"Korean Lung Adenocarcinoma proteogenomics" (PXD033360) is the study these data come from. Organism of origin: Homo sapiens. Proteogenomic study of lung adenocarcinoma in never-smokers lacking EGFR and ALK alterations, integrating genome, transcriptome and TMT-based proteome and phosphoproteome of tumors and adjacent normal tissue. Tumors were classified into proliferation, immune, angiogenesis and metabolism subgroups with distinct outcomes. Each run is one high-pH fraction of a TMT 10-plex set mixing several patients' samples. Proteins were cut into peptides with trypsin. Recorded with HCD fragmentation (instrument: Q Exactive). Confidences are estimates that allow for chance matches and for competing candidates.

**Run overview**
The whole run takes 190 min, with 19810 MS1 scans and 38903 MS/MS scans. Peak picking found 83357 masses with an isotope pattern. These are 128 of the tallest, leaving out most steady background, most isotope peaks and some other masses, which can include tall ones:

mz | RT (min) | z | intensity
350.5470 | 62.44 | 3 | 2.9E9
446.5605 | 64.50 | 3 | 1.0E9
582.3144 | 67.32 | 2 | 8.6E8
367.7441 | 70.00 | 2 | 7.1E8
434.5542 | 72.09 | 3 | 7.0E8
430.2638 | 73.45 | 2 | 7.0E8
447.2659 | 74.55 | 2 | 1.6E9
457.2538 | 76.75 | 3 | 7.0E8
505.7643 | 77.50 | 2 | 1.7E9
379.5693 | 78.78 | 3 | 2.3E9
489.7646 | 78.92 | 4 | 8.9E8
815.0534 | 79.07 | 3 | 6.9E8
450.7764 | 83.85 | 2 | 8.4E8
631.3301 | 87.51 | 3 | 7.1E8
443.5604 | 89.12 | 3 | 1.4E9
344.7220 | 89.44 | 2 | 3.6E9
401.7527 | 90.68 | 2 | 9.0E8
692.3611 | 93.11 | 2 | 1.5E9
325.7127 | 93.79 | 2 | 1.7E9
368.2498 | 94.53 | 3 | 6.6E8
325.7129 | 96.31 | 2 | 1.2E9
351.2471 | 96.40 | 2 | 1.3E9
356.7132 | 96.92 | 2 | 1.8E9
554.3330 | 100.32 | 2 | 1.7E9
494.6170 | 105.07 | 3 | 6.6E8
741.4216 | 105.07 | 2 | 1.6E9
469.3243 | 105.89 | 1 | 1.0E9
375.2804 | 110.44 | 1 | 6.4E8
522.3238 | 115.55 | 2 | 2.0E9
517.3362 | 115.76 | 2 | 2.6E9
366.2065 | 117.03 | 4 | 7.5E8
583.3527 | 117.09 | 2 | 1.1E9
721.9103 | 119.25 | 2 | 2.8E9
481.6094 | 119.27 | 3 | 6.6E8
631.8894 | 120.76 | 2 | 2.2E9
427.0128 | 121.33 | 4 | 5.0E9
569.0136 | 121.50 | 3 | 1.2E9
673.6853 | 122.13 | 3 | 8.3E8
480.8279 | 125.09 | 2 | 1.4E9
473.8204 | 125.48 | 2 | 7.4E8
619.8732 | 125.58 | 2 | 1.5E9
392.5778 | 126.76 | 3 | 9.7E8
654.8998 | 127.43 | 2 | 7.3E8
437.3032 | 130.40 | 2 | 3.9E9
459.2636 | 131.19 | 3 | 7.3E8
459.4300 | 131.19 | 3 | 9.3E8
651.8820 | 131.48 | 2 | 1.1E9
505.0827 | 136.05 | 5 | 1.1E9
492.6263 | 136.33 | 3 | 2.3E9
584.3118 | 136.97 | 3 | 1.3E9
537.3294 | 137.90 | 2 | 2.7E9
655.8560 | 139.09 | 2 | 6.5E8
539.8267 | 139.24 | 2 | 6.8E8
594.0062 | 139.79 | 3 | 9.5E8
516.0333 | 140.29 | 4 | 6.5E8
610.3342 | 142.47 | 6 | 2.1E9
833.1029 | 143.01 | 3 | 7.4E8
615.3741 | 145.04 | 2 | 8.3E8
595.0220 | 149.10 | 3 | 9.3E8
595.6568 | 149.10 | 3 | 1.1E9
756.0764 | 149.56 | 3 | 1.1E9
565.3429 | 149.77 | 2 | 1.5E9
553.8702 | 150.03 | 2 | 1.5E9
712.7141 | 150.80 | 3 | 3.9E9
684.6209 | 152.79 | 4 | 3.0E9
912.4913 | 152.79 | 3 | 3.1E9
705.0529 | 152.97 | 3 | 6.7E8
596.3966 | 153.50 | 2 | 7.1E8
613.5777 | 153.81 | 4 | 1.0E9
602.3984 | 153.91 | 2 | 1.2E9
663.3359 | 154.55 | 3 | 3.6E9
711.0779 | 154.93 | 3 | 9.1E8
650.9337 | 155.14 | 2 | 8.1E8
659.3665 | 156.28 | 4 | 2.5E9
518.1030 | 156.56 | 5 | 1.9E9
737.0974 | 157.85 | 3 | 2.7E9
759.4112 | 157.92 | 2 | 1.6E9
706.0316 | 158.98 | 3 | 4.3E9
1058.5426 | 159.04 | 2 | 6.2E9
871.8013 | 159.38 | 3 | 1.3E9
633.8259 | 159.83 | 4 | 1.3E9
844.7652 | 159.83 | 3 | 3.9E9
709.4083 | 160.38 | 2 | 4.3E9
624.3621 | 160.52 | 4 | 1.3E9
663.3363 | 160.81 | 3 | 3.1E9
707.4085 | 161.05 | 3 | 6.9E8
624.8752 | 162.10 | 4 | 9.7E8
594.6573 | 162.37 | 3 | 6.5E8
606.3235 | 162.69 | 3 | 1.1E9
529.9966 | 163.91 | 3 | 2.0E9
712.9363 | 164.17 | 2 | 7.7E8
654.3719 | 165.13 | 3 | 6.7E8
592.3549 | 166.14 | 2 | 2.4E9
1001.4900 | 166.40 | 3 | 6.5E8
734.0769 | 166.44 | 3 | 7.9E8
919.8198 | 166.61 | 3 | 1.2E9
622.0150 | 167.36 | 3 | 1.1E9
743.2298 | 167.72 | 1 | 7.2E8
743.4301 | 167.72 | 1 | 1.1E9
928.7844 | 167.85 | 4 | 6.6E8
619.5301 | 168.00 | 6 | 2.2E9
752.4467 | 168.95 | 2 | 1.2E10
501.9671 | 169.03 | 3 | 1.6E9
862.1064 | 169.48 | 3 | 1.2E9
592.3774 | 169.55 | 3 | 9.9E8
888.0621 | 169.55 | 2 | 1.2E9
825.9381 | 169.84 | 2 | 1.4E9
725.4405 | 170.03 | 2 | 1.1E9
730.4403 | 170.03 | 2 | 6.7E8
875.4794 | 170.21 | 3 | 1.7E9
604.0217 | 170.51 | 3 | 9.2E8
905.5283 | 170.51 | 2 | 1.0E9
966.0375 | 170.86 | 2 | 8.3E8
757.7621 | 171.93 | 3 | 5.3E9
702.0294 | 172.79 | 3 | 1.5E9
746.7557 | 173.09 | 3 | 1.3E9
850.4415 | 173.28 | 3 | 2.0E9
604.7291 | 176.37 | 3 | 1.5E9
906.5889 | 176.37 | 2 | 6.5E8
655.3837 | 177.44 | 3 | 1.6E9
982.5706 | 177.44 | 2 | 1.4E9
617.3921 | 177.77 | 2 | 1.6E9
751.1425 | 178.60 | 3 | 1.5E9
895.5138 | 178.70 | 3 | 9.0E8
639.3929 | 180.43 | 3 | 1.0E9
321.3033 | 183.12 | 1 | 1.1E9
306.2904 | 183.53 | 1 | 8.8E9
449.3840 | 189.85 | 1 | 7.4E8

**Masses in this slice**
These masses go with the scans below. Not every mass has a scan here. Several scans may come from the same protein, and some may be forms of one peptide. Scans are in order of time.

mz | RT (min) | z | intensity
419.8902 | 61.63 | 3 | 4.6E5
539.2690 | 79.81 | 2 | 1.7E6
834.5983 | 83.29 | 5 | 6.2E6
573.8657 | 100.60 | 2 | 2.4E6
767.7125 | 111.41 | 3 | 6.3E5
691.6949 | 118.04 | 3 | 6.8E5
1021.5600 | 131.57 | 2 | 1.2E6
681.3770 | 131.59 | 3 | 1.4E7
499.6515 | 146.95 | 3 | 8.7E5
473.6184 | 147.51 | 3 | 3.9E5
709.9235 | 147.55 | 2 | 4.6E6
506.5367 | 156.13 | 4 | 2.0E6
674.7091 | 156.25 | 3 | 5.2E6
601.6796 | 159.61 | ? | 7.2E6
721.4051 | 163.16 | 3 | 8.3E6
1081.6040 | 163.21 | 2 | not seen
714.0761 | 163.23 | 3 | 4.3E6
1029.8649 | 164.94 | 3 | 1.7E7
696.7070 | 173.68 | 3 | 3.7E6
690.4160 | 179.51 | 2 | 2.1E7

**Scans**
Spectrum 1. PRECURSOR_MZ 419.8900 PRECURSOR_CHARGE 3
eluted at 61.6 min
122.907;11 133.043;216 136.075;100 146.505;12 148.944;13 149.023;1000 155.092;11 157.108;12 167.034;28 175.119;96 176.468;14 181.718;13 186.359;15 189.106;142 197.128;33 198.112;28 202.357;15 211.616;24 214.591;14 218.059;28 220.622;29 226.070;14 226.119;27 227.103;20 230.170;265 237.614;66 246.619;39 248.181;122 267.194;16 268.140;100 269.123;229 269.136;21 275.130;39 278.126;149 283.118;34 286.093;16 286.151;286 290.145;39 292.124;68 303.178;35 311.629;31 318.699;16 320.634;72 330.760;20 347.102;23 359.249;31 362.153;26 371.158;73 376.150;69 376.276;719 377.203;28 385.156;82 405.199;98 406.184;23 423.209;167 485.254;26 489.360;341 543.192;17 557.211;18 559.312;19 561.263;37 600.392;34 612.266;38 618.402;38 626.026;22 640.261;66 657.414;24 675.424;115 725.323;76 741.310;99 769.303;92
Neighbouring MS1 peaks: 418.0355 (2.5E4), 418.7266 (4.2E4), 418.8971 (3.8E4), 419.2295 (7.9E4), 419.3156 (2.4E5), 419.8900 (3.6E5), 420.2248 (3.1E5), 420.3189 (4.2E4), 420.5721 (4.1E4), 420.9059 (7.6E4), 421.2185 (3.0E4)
Proposed peptides:
- ERHC(cam)GELK(tmt) (prob. 0.99)
Fragment assignments:
* 376.276 = y1
* 489.360 = y2
* 286.151 = b2
* 230.170 = whole tag
* 269.123 = b2-NH3
* 133.043 = imm C(cam)
* 423.209 = b3
* 675.424 = y4
* 268.140 = b2-H2O
* 741.310 = a6
* 405.199 = b3-H2O
* 769.303 = b6
* 385.156 = b6^2
* 320.634 = b5^2
* 376.150 = b6-H2O^2
* 292.124 = b4^2
* 640.261 = b5
* 612.266 = a5
* 618.402 = y3
* 283.118 = b4-H2O^2
* 600.392 = y3-H2O
* 359.249 = y1-NH3
* 311.629 = b5-H2O^2
* 218.059 = int(C(cam)G)
* 657.414 = y4-H2O
* 347.102 = int(C(cam)GE)
* 406.184 = b3-NH3

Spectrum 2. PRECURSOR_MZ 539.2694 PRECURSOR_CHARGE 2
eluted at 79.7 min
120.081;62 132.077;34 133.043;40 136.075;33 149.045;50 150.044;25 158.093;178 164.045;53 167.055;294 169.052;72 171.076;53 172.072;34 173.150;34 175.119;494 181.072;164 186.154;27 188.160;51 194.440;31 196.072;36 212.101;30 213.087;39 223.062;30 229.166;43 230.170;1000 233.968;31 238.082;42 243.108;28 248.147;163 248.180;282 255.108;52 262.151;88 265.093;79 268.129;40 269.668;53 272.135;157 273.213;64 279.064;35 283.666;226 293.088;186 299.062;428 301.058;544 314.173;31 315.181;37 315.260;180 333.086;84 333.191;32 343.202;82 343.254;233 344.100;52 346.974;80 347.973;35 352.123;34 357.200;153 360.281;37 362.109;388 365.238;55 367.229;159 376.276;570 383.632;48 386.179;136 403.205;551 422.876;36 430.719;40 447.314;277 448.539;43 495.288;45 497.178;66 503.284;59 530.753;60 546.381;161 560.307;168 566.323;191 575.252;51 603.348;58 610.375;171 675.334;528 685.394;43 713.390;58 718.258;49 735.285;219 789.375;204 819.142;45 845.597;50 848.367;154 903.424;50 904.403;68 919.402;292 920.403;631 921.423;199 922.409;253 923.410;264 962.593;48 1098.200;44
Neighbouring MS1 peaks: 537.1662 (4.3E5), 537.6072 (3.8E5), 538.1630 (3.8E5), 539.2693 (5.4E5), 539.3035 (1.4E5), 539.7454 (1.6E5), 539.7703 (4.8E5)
Proposed peptides:
- (tmt)-LC(cam)GDNNR (prob. 0.99)
Fragment assignments:
* 230.170 = whole tag
* 403.205 = y3
* 675.334 = b4
* 175.119 = y1
* 343.254 = b1
* 735.285 = y6
* 789.375 = b5
* 315.260 = a1
* 158.093 = y1-NH3
* 560.307 = b3
* 272.135 = y2-NH3
* 386.179 = y3-NH3
* 333.086 = int(C(cam)GD)
* 530.753 = prec-NH3^2
* 503.284 = b2
* 575.252 = y5
* 903.424 = b6
* 718.258 = y6-NH3
* 133.043 = imm C(cam)

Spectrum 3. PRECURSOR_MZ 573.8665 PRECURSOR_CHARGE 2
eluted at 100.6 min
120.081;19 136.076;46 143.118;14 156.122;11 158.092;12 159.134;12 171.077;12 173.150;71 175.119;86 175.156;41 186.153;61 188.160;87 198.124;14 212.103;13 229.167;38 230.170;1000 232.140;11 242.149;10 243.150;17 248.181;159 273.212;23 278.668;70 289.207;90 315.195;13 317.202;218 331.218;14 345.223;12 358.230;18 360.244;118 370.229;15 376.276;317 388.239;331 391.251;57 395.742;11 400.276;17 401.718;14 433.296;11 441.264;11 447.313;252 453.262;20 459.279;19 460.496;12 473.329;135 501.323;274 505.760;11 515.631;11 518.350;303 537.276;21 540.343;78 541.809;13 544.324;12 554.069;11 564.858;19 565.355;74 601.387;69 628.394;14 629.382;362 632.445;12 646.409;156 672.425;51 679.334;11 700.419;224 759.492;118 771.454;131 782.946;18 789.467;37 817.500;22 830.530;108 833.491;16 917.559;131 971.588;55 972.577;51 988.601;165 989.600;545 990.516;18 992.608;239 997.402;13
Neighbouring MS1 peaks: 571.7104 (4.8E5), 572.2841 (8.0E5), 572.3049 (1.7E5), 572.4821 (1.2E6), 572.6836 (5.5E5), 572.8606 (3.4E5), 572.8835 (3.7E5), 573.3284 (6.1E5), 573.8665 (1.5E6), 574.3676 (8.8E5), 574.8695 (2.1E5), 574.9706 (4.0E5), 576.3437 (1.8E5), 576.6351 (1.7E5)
Proposed peptides:
- (tmt)-SALQAAK(tmt) (prob. 0.90)
- (tmt)-SAIQAAK(tmt) (prob. 0.05)
The I/L forms fit the peaks equally well.
Fragment assignments (first sequence):
* 230.170 = whole tag
* 629.382 = b4
* 388.239 = b2
* 376.276 = y1
* 518.350 = y3
* 501.323 = b3
* 447.313 = y2
* 700.419 = b5
* 317.202 = b1
* 646.409 = y4
* 473.329 = a3
* 771.454 = b6
* 759.492 = y5
* 360.244 = a2
* 830.530 = y6
* 289.207 = a1
* 565.355 = prec-NH3^2
* 601.387 = a4
* 672.425 = a5
* 564.858 = prec-H2O^2
* 370.229 = b2-H2O
* 628.394 = y4-H2O
* 315.195 = y4-NH3^2
* 242.149 = int(LQ)

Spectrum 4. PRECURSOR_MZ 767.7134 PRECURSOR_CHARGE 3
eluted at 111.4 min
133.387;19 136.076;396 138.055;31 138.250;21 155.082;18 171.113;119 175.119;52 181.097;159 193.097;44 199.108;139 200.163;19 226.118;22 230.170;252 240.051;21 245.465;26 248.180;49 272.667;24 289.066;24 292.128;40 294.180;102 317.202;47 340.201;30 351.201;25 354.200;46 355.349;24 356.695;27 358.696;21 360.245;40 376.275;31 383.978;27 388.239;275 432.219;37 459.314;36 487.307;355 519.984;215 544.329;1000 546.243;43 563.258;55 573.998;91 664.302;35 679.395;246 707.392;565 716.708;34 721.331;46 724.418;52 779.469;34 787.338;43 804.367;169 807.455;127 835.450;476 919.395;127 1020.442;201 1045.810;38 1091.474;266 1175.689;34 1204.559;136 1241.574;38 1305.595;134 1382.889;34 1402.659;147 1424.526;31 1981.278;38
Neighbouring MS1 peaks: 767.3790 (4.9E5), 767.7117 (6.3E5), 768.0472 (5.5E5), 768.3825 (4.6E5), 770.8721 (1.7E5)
Proposed peptides:
- (tmt)-SAVGYQPTLATDM(ox)GTMQER (prob. 0.85)
- something unlisted (prob. 0.15)
Fragment assignments:
* 544.329 = b4
* 707.392 = b5
* 835.450 = b6
* 136.076 = imm Y
* 487.307 = b3
* 388.239 = b2
* 1091.474 = y10-CH4SO
* 230.170 = whole tag
* 679.395 = a5
* 1020.442 = y9-CH4SO
* 804.367 = y7-CH4SO
* 181.097 = int(PT-H2O)
* 1402.659 = y13-CH4SO
* 199.108 = int(PT)
* 1204.559 = y11-CH4SO
* 919.395 = y8-CH4SO
* 807.455 = a6
* 171.113 = int(AV)
* 563.258 = y4
* 175.119 = y1
* 317.202 = b1
* 721.331 = y6
* 292.128 = int(YQ)
* 360.245 = a2
* 432.219 = y3
* 459.314 = a3
* 664.302 = y5
* 226.118 = int(QP)

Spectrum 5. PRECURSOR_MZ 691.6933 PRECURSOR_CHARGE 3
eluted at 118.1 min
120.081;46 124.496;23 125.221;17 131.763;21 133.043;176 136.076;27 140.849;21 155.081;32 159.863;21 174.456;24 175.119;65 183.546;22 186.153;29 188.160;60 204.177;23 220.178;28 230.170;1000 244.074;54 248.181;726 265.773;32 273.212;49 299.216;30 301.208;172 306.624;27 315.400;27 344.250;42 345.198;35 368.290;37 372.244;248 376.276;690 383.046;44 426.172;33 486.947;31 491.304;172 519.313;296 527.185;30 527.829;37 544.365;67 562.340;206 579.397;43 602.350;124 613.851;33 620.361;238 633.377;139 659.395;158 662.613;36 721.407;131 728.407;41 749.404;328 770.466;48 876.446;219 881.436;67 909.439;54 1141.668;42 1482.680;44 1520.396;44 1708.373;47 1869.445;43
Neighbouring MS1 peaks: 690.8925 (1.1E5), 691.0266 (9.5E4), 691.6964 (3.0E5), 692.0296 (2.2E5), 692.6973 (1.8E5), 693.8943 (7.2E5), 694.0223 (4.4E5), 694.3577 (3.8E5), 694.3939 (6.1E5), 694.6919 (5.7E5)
Proposed peptides: no peptide assigned

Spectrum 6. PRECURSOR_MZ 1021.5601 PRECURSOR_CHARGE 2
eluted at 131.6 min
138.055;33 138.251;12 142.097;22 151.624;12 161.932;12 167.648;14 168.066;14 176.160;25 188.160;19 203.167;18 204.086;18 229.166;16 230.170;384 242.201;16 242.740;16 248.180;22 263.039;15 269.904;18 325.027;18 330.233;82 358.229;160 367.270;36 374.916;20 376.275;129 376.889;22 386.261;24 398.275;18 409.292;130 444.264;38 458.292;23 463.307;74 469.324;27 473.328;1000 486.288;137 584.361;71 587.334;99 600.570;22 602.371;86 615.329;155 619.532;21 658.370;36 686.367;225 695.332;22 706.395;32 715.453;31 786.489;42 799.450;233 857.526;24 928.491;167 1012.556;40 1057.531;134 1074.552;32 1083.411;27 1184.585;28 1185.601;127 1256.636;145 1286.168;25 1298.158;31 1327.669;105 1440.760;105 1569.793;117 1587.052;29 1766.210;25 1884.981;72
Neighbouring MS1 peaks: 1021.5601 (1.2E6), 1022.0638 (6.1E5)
Proposed peptides:
- (tmt)-QQEALEEQAALEPK(tmt) (prob. 0.99)
Fragment assignments:
* 473.328 = y2
* 230.170 = whole tag
* 799.450 = b5
* 686.367 = b4
* 928.491 = b6
* 358.229 = b1
* 615.329 = b3
* 1256.636 = b9
* 486.288 = b2
* 1057.531 = b7
* 376.275 = y1
* 1185.601 = b8
* 1569.793 = b12
* 1440.760 = b11
* 1327.669 = b10
* 587.334 = a3
* 602.371 = y3
* 330.233 = a1
* 584.361 = y3-H2O
* 786.489 = y5
* 1012.556 = prec-H2O^2
* 658.370 = a4
* 715.453 = y4
* 857.526 = y6
* 458.292 = a2

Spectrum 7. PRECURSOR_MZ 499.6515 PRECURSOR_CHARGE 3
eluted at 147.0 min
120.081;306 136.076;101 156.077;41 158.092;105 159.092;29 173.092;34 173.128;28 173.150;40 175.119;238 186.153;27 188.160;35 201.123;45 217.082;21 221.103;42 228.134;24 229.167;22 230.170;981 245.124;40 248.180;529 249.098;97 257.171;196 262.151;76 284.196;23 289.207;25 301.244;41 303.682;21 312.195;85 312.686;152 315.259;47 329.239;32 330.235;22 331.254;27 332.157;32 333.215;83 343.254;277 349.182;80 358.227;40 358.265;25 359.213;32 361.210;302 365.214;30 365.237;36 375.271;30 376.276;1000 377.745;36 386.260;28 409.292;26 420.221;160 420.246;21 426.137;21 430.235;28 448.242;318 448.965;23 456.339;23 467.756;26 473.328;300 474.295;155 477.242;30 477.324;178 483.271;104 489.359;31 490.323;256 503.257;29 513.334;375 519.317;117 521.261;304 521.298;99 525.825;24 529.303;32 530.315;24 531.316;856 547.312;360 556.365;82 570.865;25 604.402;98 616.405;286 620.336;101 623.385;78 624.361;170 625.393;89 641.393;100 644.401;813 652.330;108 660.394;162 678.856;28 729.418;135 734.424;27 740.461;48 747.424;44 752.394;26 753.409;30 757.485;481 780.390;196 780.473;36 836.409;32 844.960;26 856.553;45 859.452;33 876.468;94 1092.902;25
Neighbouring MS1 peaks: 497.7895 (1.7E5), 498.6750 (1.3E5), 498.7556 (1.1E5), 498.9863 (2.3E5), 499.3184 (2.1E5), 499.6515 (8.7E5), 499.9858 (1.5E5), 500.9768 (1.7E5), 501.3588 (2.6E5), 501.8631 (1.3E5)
Proposed peptides:
- (tmt)-MLGILVQHK(tmt) (prob. 0.99)
Fragment assignments:
* 376.276 = y1
* 230.170 = whole tag
* 531.316 = b3
* 644.401 = b4
* 757.485 = b5
* 513.334 = y2
* 361.210 = b1
* 616.405 = a4
* 257.171 = y2^2
* 624.361 = y3-NH3
* 474.295 = b2
* 312.686 = y3-NH3^2
* 641.393 = y3
* 333.215 = a1
* 623.385 = y3-H2O
* 740.461 = y4
* 856.553 = b6
* 358.265 = y1-H2O
* 284.196 = int(LGI)

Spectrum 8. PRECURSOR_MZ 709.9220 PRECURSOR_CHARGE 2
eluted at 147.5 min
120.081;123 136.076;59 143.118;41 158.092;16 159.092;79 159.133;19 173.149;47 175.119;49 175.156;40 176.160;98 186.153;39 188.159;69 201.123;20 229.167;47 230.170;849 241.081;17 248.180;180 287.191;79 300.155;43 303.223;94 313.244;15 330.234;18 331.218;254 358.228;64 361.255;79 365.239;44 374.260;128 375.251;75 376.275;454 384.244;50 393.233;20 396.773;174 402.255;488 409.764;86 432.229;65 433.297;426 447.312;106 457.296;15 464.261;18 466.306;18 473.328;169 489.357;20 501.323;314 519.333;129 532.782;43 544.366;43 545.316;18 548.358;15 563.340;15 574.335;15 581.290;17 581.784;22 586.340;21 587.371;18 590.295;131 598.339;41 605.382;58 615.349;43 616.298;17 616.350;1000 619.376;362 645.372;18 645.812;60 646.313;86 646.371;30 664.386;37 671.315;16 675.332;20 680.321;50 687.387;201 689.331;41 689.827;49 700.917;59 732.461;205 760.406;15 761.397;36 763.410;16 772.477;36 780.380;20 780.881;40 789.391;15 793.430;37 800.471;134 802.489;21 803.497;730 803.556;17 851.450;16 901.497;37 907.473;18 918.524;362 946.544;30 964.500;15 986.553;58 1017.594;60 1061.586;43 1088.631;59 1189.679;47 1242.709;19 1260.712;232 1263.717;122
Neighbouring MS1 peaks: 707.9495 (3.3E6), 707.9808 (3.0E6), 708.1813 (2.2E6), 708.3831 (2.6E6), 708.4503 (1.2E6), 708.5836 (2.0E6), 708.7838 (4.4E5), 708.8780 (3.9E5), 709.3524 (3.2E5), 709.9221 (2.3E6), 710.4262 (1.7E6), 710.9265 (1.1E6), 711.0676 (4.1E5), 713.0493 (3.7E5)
Proposed peptides:
- (tmt)-TAVN(deam)ALWGK(tmt) (prob. 0.99)
Fragment assignments:
* 616.350 = b4
* 230.170 = whole tag
* 803.497 = y5
* 402.255 = b2
* 376.275 = y1
* 433.297 = y2
* 918.524 = y6
* 619.376 = y3
* 501.323 = b3
* 331.218 = b1
* 732.461 = y4
* 687.387 = b5
* 473.328 = a3
* 800.471 = b6
* 374.260 = a2
* 303.223 = a1
* 159.092 = imm W
* 1017.594 = y7
* 1088.631 = y8
* 700.917 = prec-H2O^2
* 986.553 = b7
* 384.244 = b2-H2O
* 300.155 = int(N(deam)AL)
* 598.339 = b4-H2O
* 901.497 = y6-NH3
* 772.477 = a6

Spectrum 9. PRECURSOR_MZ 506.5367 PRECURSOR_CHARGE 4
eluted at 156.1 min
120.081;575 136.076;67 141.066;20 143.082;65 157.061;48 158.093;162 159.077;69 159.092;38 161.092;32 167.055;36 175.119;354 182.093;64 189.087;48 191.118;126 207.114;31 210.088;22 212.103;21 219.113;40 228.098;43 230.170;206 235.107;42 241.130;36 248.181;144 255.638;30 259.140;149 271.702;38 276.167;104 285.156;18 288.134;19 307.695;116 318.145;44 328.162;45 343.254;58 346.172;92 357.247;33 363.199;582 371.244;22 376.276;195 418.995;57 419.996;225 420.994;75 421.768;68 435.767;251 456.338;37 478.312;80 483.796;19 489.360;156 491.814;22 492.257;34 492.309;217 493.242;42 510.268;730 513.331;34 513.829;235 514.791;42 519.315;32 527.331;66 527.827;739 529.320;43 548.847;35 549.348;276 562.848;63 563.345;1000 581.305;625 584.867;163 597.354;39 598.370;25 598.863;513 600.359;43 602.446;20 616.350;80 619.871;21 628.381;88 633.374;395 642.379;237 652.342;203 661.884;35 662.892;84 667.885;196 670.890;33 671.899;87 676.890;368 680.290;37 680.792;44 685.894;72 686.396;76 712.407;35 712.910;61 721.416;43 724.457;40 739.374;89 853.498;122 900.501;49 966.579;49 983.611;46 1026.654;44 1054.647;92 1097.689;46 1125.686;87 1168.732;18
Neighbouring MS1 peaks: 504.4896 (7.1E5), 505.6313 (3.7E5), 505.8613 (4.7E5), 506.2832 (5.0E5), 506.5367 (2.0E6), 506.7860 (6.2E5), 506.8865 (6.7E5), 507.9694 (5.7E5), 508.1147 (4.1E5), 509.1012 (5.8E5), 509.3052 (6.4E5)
Proposed peptides:
- (tmt)-LLREELAAASSAAFSTR at M+1 (prob. 0.99)
Fragment assignments:
* 563.345 = b8^2
* 527.827 = b7^2
* 510.268 = y4
* 581.305 = y5
* 363.199 = y3
* 120.081 = imm F
* 598.863 = b9^2
* 633.374 = b10-H2O^2
* 676.890 = b11-H2O^2
* 175.119 = y1
* 435.767 = b5^2
* 642.379 = b10^2
* 492.309 = b6^2
* 230.170 = whole tag
* 652.342 = y6
* 158.093 = y1-NH3
* 259.140 = y2-NH3
* 191.118 = int(AF-CO)
* 853.498 = b5-NH3
* 276.167 = y2
* 346.172 = y3-NH3
* 1054.647 = b7
* 739.374 = y7
* 1125.686 = b8
* 686.396 = b11^2 isotope
* 685.894 = b11^2
* 159.077 = int(AS)
* 143.082 = int(AA)
* 712.910 = b12-H2O^2 isotope
* 343.254 = b1
* 966.579 = b6-NH3
* 189.087 = int(ST)
* 1097.689 = a8
* 983.611 = b6
* 1026.654 = a7
* 721.416 = b12^2
* 493.242 = y4-NH3
* 235.107 = int(FS)
* 219.113 = int(AF)
* 724.457 = b4-NH3
* 456.338 = b2
* 712.407 = b12-H2O^2
* 492.257 = y4-H2O
* 161.092 = int(ST-CO)
* 519.315 = b7-NH3^2
* 207.114 = int(FS-CO)
* 255.638 = y4^2
* 371.244 = b4^2
* 141.066 = int(AS-H2O)
* 483.796 = b6-NH3^2

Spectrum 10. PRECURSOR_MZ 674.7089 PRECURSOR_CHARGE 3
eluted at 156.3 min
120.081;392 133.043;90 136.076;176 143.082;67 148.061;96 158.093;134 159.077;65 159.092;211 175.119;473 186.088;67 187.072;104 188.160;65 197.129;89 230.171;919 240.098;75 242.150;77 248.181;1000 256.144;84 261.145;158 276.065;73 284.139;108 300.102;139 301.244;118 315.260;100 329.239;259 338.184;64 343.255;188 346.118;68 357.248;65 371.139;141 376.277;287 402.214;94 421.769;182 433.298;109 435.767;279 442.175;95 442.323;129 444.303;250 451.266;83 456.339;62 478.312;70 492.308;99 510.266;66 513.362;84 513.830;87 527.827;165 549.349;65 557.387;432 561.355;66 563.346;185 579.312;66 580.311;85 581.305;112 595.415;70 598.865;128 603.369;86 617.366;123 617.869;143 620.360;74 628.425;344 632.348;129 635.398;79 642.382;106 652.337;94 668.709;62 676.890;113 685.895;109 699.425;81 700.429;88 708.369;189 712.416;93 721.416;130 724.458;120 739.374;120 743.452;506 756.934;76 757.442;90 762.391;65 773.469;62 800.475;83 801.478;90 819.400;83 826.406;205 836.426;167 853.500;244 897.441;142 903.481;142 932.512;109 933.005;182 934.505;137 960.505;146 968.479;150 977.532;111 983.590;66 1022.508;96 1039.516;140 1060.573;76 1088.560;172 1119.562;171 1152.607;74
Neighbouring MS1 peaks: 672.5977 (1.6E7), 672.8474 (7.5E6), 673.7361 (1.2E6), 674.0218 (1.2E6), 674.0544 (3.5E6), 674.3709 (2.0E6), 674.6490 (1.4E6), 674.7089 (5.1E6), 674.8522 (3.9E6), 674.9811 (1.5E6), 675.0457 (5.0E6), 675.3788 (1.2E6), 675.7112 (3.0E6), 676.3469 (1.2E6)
Proposed peptides:
- (tmt)-LLREELAAASSAAFSTR (prob. 0.99)
Fragment assignments:
* 230.171 = whole tag
* 175.119 = y1
* 120.081 = imm F
* 435.767 = b5^2
* 853.500 = b5-NH3
* 826.406 = y8
* 343.255 = b1
* 563.346 = b8^2
* 527.827 = b7^2
* 968.479 = y10
* 897.441 = y9
* 1039.516 = y11
* 158.093 = y1-NH3
* 721.416 = b12^2
* 598.865 = b9^2
* 739.374 = y7
* 724.458 = b4-NH3
* 676.890 = b11-H2O^2
* 581.305 = y5
* 685.895 = b11^2
* 642.382 = b10^2
* 315.260 = a1
* 492.308 = b6^2
* 652.337 = y6
* 712.416 = b12-H2O^2
* 757.442 = b13^2 isotope
* 756.934 = b13^2
* 1152.607 = y12
* 595.415 = b3-NH3
* 510.266 = y4
* 668.709 = prec-H2O^3
* 456.339 = b2

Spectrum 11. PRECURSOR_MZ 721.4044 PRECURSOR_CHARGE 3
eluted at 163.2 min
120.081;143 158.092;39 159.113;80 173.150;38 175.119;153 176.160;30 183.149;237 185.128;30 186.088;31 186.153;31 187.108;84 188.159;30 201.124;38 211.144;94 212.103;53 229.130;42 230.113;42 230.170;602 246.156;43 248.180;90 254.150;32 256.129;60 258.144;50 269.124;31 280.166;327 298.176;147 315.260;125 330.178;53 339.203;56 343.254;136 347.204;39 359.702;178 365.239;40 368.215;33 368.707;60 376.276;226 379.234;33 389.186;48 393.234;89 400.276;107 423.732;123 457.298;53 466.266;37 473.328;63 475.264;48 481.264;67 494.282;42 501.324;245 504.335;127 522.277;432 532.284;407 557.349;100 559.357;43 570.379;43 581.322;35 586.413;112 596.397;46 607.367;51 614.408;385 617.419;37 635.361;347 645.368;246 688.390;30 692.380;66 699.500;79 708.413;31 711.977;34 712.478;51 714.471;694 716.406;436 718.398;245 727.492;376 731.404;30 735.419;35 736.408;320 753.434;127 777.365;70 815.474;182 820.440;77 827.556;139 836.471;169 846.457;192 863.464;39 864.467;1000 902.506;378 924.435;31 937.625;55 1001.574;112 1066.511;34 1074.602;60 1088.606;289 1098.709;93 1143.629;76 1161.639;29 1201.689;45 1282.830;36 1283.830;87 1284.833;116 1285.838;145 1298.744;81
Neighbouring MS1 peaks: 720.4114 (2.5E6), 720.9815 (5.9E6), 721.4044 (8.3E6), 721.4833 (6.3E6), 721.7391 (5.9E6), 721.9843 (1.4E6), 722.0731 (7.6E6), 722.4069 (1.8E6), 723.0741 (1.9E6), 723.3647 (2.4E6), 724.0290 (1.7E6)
Proposed peptides:
- (tmt)-YELTQPLSVSVALGQTAR (prob. 0.99)
Fragment assignments:
* 864.467 = b5
* 230.170 = whole tag
* 716.406 = y7
* 522.277 = b2
* 532.284 = y5
* 902.506 = y9
* 635.361 = b3
* 280.166 = int(PLS-H2O)
* 736.408 = b4
* 1088.606 = y11
* 645.368 = y6
* 718.398 = b4-H2O
* 183.149 = int(PL-CO)
* 846.457 = b5-H2O
* 815.474 = y8
* 836.471 = a5
* 175.119 = y1
* 298.176 = int(PLS)
* 1001.574 = y10
* 211.144 = int(PL)
* 393.234 = b1
* 187.108 = int(SV)
* 1298.744 = y13
* 159.113 = int(SV-CO)
* 1143.629 = b8-H2O
* 1074.602 = b7
* 339.203 = int(QPL)
* 212.103 = int(TQ-H2O)
* 330.178 = y3-NH3
* 607.367 = a3
* 258.144 = int(SVA)
* 475.264 = y4
* 1201.689 = y12
* 246.156 = y2
* 230.113 = int(TQ)
* 494.282 = a2
* 229.130 = y2-NH3
* 365.239 = a1
* 158.092 = y1-NH3
* 347.204 = y3
* 201.124 = int(LS)
* 186.088 = int(GQ)
* 708.413 = a4
* 185.128 = int(AL)
* 1161.639 = b8

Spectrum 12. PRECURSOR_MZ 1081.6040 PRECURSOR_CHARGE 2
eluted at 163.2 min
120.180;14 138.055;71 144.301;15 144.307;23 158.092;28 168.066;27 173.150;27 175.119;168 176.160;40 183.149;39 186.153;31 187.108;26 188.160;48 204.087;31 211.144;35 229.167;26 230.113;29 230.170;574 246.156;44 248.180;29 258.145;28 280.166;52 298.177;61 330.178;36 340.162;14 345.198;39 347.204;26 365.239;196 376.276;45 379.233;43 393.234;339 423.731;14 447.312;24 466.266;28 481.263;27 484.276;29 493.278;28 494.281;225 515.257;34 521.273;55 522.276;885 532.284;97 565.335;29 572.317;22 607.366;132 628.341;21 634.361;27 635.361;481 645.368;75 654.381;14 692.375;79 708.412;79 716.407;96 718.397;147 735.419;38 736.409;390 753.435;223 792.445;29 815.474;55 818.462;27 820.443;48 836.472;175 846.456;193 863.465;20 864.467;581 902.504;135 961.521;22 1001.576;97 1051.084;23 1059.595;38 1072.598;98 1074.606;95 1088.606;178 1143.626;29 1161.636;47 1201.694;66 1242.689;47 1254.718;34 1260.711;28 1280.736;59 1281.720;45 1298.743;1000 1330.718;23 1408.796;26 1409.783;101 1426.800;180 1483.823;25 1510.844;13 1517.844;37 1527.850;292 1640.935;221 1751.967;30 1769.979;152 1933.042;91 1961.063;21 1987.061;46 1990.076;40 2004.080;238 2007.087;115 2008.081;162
The same neutral mass as scan 11, at another charge and at about the same time. The peaks in common include scan 11's y6, y7, y8, y9, y10, y11, y12 and y13.
Proposed peptides:
- (tmt)-YELTQPLSVSVALGQTAR (prob. 0.99)
Fragment assignments:
* 1298.743 = y13
* 522.276 = b2
* 864.467 = b5
* 230.170 = whole tag
* 635.361 = b3
* 736.409 = b4
* 393.234 = b1
* 1527.850 = y15
* 494.281 = a2
* 1640.935 = y16
* 365.239 = a1
* 846.456 = b5-H2O
* 1426.800 = y14
* 1088.606 = y11
* 836.472 = a5
* 175.119 = y1
* 1769.979 = y17
* 718.397 = b4-H2O
* 902.504 = y9
* 607.366 = a3
* 1409.783 = y14-NH3
* 1072.598 = prec-H2O^2
* 532.284 = y5
* 1001.576 = y10
* 716.407 = y7
* 1074.606 = b7
* 708.412 = a4
* 645.368 = y6
* 1201.694 = y12
* 298.177 = int(PLS)
* 1280.736 = y13-H2O
* 815.474 = y8
* 280.166 = int(PLS-H2O)
* 1161.636 = b8
* 1242.689 = b9-H2O
* 1281.720 = y13-NH3
* 246.156 = y2
* 183.149 = int(PL-CO)
* 1517.844 = b12
* 330.178 = y3-NH3
* 211.144 = int(PL)
* 515.257 = y5-NH3
* 1751.967 = y17-H2O
* 1143.626 = b8-H2O
* 230.113 = int(TQ)
* 484.276 = int(PLSVS)
* 158.092 = y1-NH3
* 258.145 = int(SVA)
* 1260.711 = b9
* 347.204 = y3
* 1408.796 = y14-H2O
* 187.108 = int(SV)
* 1330.718 = b10-NH3
* 961.521 = b6
* 628.341 = y6-NH3

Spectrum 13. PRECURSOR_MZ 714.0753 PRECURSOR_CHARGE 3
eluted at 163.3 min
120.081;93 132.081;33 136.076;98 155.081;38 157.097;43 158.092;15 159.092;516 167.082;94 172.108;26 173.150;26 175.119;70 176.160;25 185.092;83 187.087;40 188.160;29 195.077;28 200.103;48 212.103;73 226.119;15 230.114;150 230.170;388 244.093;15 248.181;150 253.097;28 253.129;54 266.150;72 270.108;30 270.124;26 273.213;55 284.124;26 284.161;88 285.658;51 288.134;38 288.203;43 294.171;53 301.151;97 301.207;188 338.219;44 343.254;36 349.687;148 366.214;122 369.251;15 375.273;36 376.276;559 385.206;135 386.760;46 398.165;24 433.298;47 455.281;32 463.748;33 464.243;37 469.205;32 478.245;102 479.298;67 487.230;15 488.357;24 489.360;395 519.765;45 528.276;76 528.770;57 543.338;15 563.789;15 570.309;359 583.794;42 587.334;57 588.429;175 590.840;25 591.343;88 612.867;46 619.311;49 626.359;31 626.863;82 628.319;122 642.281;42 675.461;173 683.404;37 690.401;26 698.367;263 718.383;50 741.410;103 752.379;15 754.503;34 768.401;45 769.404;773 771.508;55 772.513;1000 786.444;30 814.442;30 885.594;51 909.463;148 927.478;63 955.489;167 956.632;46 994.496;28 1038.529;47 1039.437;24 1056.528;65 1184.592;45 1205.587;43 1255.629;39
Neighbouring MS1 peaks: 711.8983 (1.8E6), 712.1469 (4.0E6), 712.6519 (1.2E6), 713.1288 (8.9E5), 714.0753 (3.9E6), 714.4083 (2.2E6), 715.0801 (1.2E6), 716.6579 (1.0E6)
Proposed peptides:
- (tmt)-APGDQAWTQALPSVIK(tmt) (prob. 0.99)
Fragment assignments:
* 772.513 = y5
* 769.404 = b6
* 376.276 = y1
* 159.092 = imm W
* 489.360 = y2
* 230.170 = whole tag
* 570.309 = b4
* 698.367 = b5
* 301.207 = b1
* 588.429 = y3
* 675.461 = y4
* 955.489 = b7
* 230.114 = int(TQ)
* 741.410 = a6
* 301.151 = int(TQA)
* 167.082 = int(PS-H2O)
* 284.161 = int(PSV)
* 185.092 = int(PS)
* 212.103 = int(TQ-H2O)
* 266.150 = int(PSV-H2O)
* 1056.528 = b8
* 273.213 = a1
* 885.594 = y6
* 200.103 = int(QA)
* 1038.529 = b8-H2O
* 956.632 = y7
* 386.760 = y5^2
* 1184.592 = b9
* 157.097 = int(PS-CO)
* 1255.629 = b10
* 288.134 = int(WT)
* 155.081 = int(PG)
* 754.503 = y5-H2O
* 455.281 = b3
* 469.205 = int(PGDQA)
* 270.108 = int(PGD)
* 172.108 = int(QA-CO)
* 270.124 = int(WT-H2O)
* 398.165 = int(PGDQ)
* 244.093 = int(DQ)
* 487.230 = int(QAWT)
* 752.379 = b6-NH3

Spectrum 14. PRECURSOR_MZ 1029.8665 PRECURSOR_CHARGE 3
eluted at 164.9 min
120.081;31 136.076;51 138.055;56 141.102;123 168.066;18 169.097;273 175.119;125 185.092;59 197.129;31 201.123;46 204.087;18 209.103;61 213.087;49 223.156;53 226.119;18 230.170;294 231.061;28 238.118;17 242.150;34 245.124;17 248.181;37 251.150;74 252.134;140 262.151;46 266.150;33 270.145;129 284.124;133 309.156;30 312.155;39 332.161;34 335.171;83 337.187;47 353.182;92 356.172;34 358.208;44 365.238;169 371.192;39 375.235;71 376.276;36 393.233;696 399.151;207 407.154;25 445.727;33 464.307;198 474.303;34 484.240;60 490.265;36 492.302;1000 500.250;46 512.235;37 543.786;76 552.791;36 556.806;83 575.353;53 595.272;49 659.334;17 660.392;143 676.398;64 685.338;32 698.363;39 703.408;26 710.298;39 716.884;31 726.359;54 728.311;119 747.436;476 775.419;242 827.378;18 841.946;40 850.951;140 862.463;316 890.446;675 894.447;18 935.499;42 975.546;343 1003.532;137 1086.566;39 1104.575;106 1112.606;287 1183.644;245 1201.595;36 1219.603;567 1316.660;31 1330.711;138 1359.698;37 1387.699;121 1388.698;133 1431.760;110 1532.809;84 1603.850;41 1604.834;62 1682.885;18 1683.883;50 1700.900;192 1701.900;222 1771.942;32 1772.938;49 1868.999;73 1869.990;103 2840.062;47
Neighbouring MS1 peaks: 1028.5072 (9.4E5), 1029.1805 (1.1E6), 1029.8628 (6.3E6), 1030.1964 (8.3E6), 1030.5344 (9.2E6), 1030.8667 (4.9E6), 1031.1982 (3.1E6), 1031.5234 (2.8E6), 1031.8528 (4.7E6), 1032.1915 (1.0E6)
Proposed peptides:
- (tmt)-YVPADDLTDPAPATTFAHLDATTVLSR (prob. 0.99)
Fragment assignments:
* 492.302 = b2
* 393.233 = b1
* 890.446 = b6
* 1219.603 = b9
* 747.436 = y7
* 975.546 = y9
* 862.463 = y8
* 230.170 = whole tag
* 1112.606 = y10
* 169.097 = int(PA)
* 1183.644 = y11
* 775.419 = b5
* 1701.900 = y16 isotope
* 399.151 = int(PADD)
* 464.307 = a2
* 1700.900 = y16
* 365.238 = a1
* 660.392 = b4
* 850.951 = y16^2
* 252.134 = int(PAT-H2O)
* 1330.711 = y12
* 1003.532 = b7
* 1388.698 = b11 isotope
* 284.124 = int(PAD)
* 270.145 = int(PAT)
* 175.119 = y1
* 141.102 = int(PA-CO)
* 1387.699 = b11
* 1431.760 = y13
* 1104.575 = b8
* 1869.990 = y18 isotope
* 1532.809 = y14
* 556.806 = y10^2
* 251.150 = int(HL)
* 1868.999 = y18
* 375.235 = y3
* 676.398 = y6
* 209.103 = int(AH)
* 185.092 = int(DP-CO)
* 575.353 = y5
* 223.156 = int(HL-CO)
* 136.076 = imm Y
* 1683.883 = y16-NH3
* 213.087 = int(DP)
* 1772.938 = y17 isotope
* 337.187 = int(PAPA)
* 201.123 = int(TV)
* 262.151 = y2
* 358.208 = y3-NH3
* 1603.850 = y15
* 841.946 = y16-H2O^2
* 371.192 = int(PATT)
* 1086.566 = b8-H2O
* 512.235 = int(PADDL)
* 1359.698 = a11
* 1201.595 = b9-H2O
* 474.303 = y4
* 356.172 = int(FAH)
* 266.150 = int(PAP)
* 1771.942 = y17
* 197.129 = int(VP)
* 120.081 = imm F
* 1316.660 = b10
* 231.061 = int(DD)
* 1682.885 = y16-H2O
* 245.124 = y2-NH3

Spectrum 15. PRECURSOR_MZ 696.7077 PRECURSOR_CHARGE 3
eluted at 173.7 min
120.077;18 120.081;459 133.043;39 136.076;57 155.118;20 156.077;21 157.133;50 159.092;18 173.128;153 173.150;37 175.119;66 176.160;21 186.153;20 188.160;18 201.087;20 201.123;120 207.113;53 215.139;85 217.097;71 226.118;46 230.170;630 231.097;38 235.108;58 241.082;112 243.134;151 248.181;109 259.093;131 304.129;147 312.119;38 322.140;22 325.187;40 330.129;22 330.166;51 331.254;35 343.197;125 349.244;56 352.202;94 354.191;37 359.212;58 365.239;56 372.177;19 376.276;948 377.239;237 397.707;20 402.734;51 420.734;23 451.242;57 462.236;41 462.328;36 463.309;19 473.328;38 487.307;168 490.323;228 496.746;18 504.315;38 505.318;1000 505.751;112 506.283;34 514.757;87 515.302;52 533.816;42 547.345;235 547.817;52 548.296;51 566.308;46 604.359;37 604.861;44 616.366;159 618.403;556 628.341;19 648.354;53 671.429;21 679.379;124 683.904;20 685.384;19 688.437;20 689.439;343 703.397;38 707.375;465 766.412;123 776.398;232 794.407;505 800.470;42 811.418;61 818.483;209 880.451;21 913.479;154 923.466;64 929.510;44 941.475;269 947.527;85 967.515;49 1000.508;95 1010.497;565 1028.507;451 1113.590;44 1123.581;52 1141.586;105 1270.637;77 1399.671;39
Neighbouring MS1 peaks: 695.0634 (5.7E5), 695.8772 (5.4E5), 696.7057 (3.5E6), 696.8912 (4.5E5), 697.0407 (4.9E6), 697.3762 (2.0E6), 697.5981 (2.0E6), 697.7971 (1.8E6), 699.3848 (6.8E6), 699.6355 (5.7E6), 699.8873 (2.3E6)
Proposed peptides:
- (tmt)-FLGC(cam)SFSLEEALEK(tmt) (prob. 0.99)
Fragment assignments:
* 505.318 = y2
* 376.276 = y1
* 230.170 = whole tag
* 1010.497 = b7-H2O
* 618.403 = y3
* 794.407 = b5
* 707.375 = b4
* 120.081 = imm F
* 1028.507 = b7
* 689.439 = y4
* 941.475 = b6
* 377.239 = b1
* 547.345 = b3
* 776.398 = b5-H2O
* 490.323 = b2
* 818.483 = y5
* 487.307 = y2-H2O
* 913.479 = a6
* 173.128 = int(SL-CO)
* 243.134 = int(LE)
* 304.129 = int(SFS-H2O)
* 259.093 = int(EE)
* 679.379 = a4
* 766.412 = a5
* 201.123 = int(SL)
* 241.082 = int(EE-H2O)
* 1141.586 = b8
* 1000.508 = a7
* 215.139 = int(LE-CO)
* 947.527 = y6
* 1270.637 = b9
* 217.097 = int(SF-H2O)
* 923.466 = b6-H2O
* 235.108 = int(SF)
* 349.244 = a1
* 207.113 = int(SF-CO)
* 1123.581 = b8-H2O
* 330.166 = int(SLE)
* 929.510 = y6-H2O
* 1113.590 = a8
* 800.470 = y5-H2O
* 1399.671 = b10
* 133.043 = imm C(cam)
* 231.097 = int(EE-CO)
* 312.119 = int(EEA-H2O)
* 462.328 = a2
* 330.129 = int(EEA)
* 322.140 = int(SFS)
* 671.429 = y4-H2O
* 201.087 = int(EA)
* 372.177 = int(LEE)

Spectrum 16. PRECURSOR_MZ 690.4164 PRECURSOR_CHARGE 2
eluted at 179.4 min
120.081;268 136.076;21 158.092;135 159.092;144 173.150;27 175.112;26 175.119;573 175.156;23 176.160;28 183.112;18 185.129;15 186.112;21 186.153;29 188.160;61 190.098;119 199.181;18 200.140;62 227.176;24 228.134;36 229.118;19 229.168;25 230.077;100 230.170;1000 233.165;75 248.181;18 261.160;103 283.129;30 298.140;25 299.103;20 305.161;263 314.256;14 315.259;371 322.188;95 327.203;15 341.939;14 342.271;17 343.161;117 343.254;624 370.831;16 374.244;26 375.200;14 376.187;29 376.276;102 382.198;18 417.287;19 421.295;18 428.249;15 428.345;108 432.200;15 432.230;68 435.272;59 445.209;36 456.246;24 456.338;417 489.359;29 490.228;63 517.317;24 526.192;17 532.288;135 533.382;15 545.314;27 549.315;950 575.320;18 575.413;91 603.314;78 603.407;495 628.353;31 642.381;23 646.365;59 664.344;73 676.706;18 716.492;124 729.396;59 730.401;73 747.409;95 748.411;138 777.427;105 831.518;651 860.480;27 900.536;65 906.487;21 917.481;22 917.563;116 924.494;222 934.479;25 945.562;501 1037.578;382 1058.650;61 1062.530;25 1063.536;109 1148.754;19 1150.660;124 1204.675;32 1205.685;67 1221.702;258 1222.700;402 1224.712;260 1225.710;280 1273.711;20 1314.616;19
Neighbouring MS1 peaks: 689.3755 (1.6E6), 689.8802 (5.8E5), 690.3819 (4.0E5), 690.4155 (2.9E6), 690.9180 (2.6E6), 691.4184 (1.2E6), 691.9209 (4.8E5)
Proposed peptides:
- (tmt)-LLFIDNIFR (prob. 0.99)
Fragment assignments:
* 230.170 = whole tag
* 549.315 = y4
* 831.518 = b5
* 343.254 = b1
* 175.119 = y1
* 945.562 = b6
* 603.407 = b3
* 456.338 = b2
* 1037.578 = y8
* 315.259 = a1
* 120.081 = imm F
* 305.161 = y2-NH3
* 924.494 = y7
* 532.288 = y4-NH3
* 158.092 = y1-NH3
* 716.492 = b4
* 343.161 = int(IDN)
* 917.563 = a6
* 428.345 = a2
* 777.427 = y6
* 261.160 = int(LF)
* 230.077 = int(DN)
* 322.188 = y2
* 575.413 = a3
* 233.165 = int(LF-CO)
* 664.344 = y5
* 490.228 = int(FIDN)
* 200.140 = int(NI-CO)
* 1058.650 = b7
* 435.272 = y3
* 228.134 = int(NI)
* 376.187 = int(FID)
* 374.244 = int(LFI)
* 456.246 = int(IDNI)
* 906.487 = y7-H2O
* 229.118 = int(ID)
* 375.200 = int(NIF)

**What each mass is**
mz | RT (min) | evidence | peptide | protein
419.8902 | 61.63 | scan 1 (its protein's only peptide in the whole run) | ERHC(cam)GELK(tmt) | TPD52L2 (rests on one peptide)
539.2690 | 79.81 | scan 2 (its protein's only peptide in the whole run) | (tmt)-LC(cam)GDNNR | AP1G2 (rests on one peptide)
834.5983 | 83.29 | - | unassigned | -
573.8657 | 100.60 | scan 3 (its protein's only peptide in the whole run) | (tmt)-SALQAAK(tmt) | ABCA3 (or a close relative) (rests on one peptide)
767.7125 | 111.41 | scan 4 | (tmt)-SAVGYQPTLATDM(ox)GTMQER | ATP5F1B
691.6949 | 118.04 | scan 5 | unassigned | -
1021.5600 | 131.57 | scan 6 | (tmt)-QQEALEEQAALEPK(tmt) | CDK5RAP3
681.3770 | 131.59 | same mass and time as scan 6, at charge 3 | (tmt)-QQEALEEQAALEPK(tmt) | CDK5RAP3
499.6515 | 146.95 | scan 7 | (tmt)-MLGILVQHK(tmt) | DGLUCY
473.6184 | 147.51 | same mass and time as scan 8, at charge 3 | (tmt)-TAVN(deam)ALWGK(tmt) | HBD (or a close relative)
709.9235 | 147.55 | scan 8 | (tmt)-TAVN(deam)ALWGK(tmt) | HBD (or a close relative)
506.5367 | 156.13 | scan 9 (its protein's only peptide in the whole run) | (tmt)-LLREELAAASSAAFSTR at M+1 | PKN1 (rests on one peptide)
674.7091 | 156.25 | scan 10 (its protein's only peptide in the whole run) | (tmt)-LLREELAAASSAAFSTR | PKN1 (rests on one peptide)
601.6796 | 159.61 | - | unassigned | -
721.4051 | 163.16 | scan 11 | (tmt)-YELTQPLSVSVALGQTAR | IGLV3-9
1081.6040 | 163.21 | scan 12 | (tmt)-YELTQPLSVSVALGQTAR | IGLV3-9
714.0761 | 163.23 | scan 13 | (tmt)-APGDQAWTQALPSVIK(tmt) | DGLUCY
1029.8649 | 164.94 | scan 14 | (tmt)-YVPADDLTDPAPATTFAHLDATTVLSR | ATP5F1B
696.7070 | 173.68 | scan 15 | (tmt)-FLGC(cam)SFSLEEALEK(tmt) | DGLUCY
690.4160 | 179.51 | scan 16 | (tmt)-LLFIDNIFR | ATP5F1B

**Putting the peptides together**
- Scans 4, 14 and 16: 3 peptides of ATP synthase F(1) complex subunit beta, mitochondrial (ATP5F1B, P06576). These scans cover residues 302-310, 327-345 and 361-387 of its 529 residues.
- Scans 7, 13 and 15: 3 peptides of D-glutamate cyclase, mitochondrial (DGLUCY, Q7Z3D6). These scans cover residues 121-134, 552-567 and 571-579 of its 616 residues.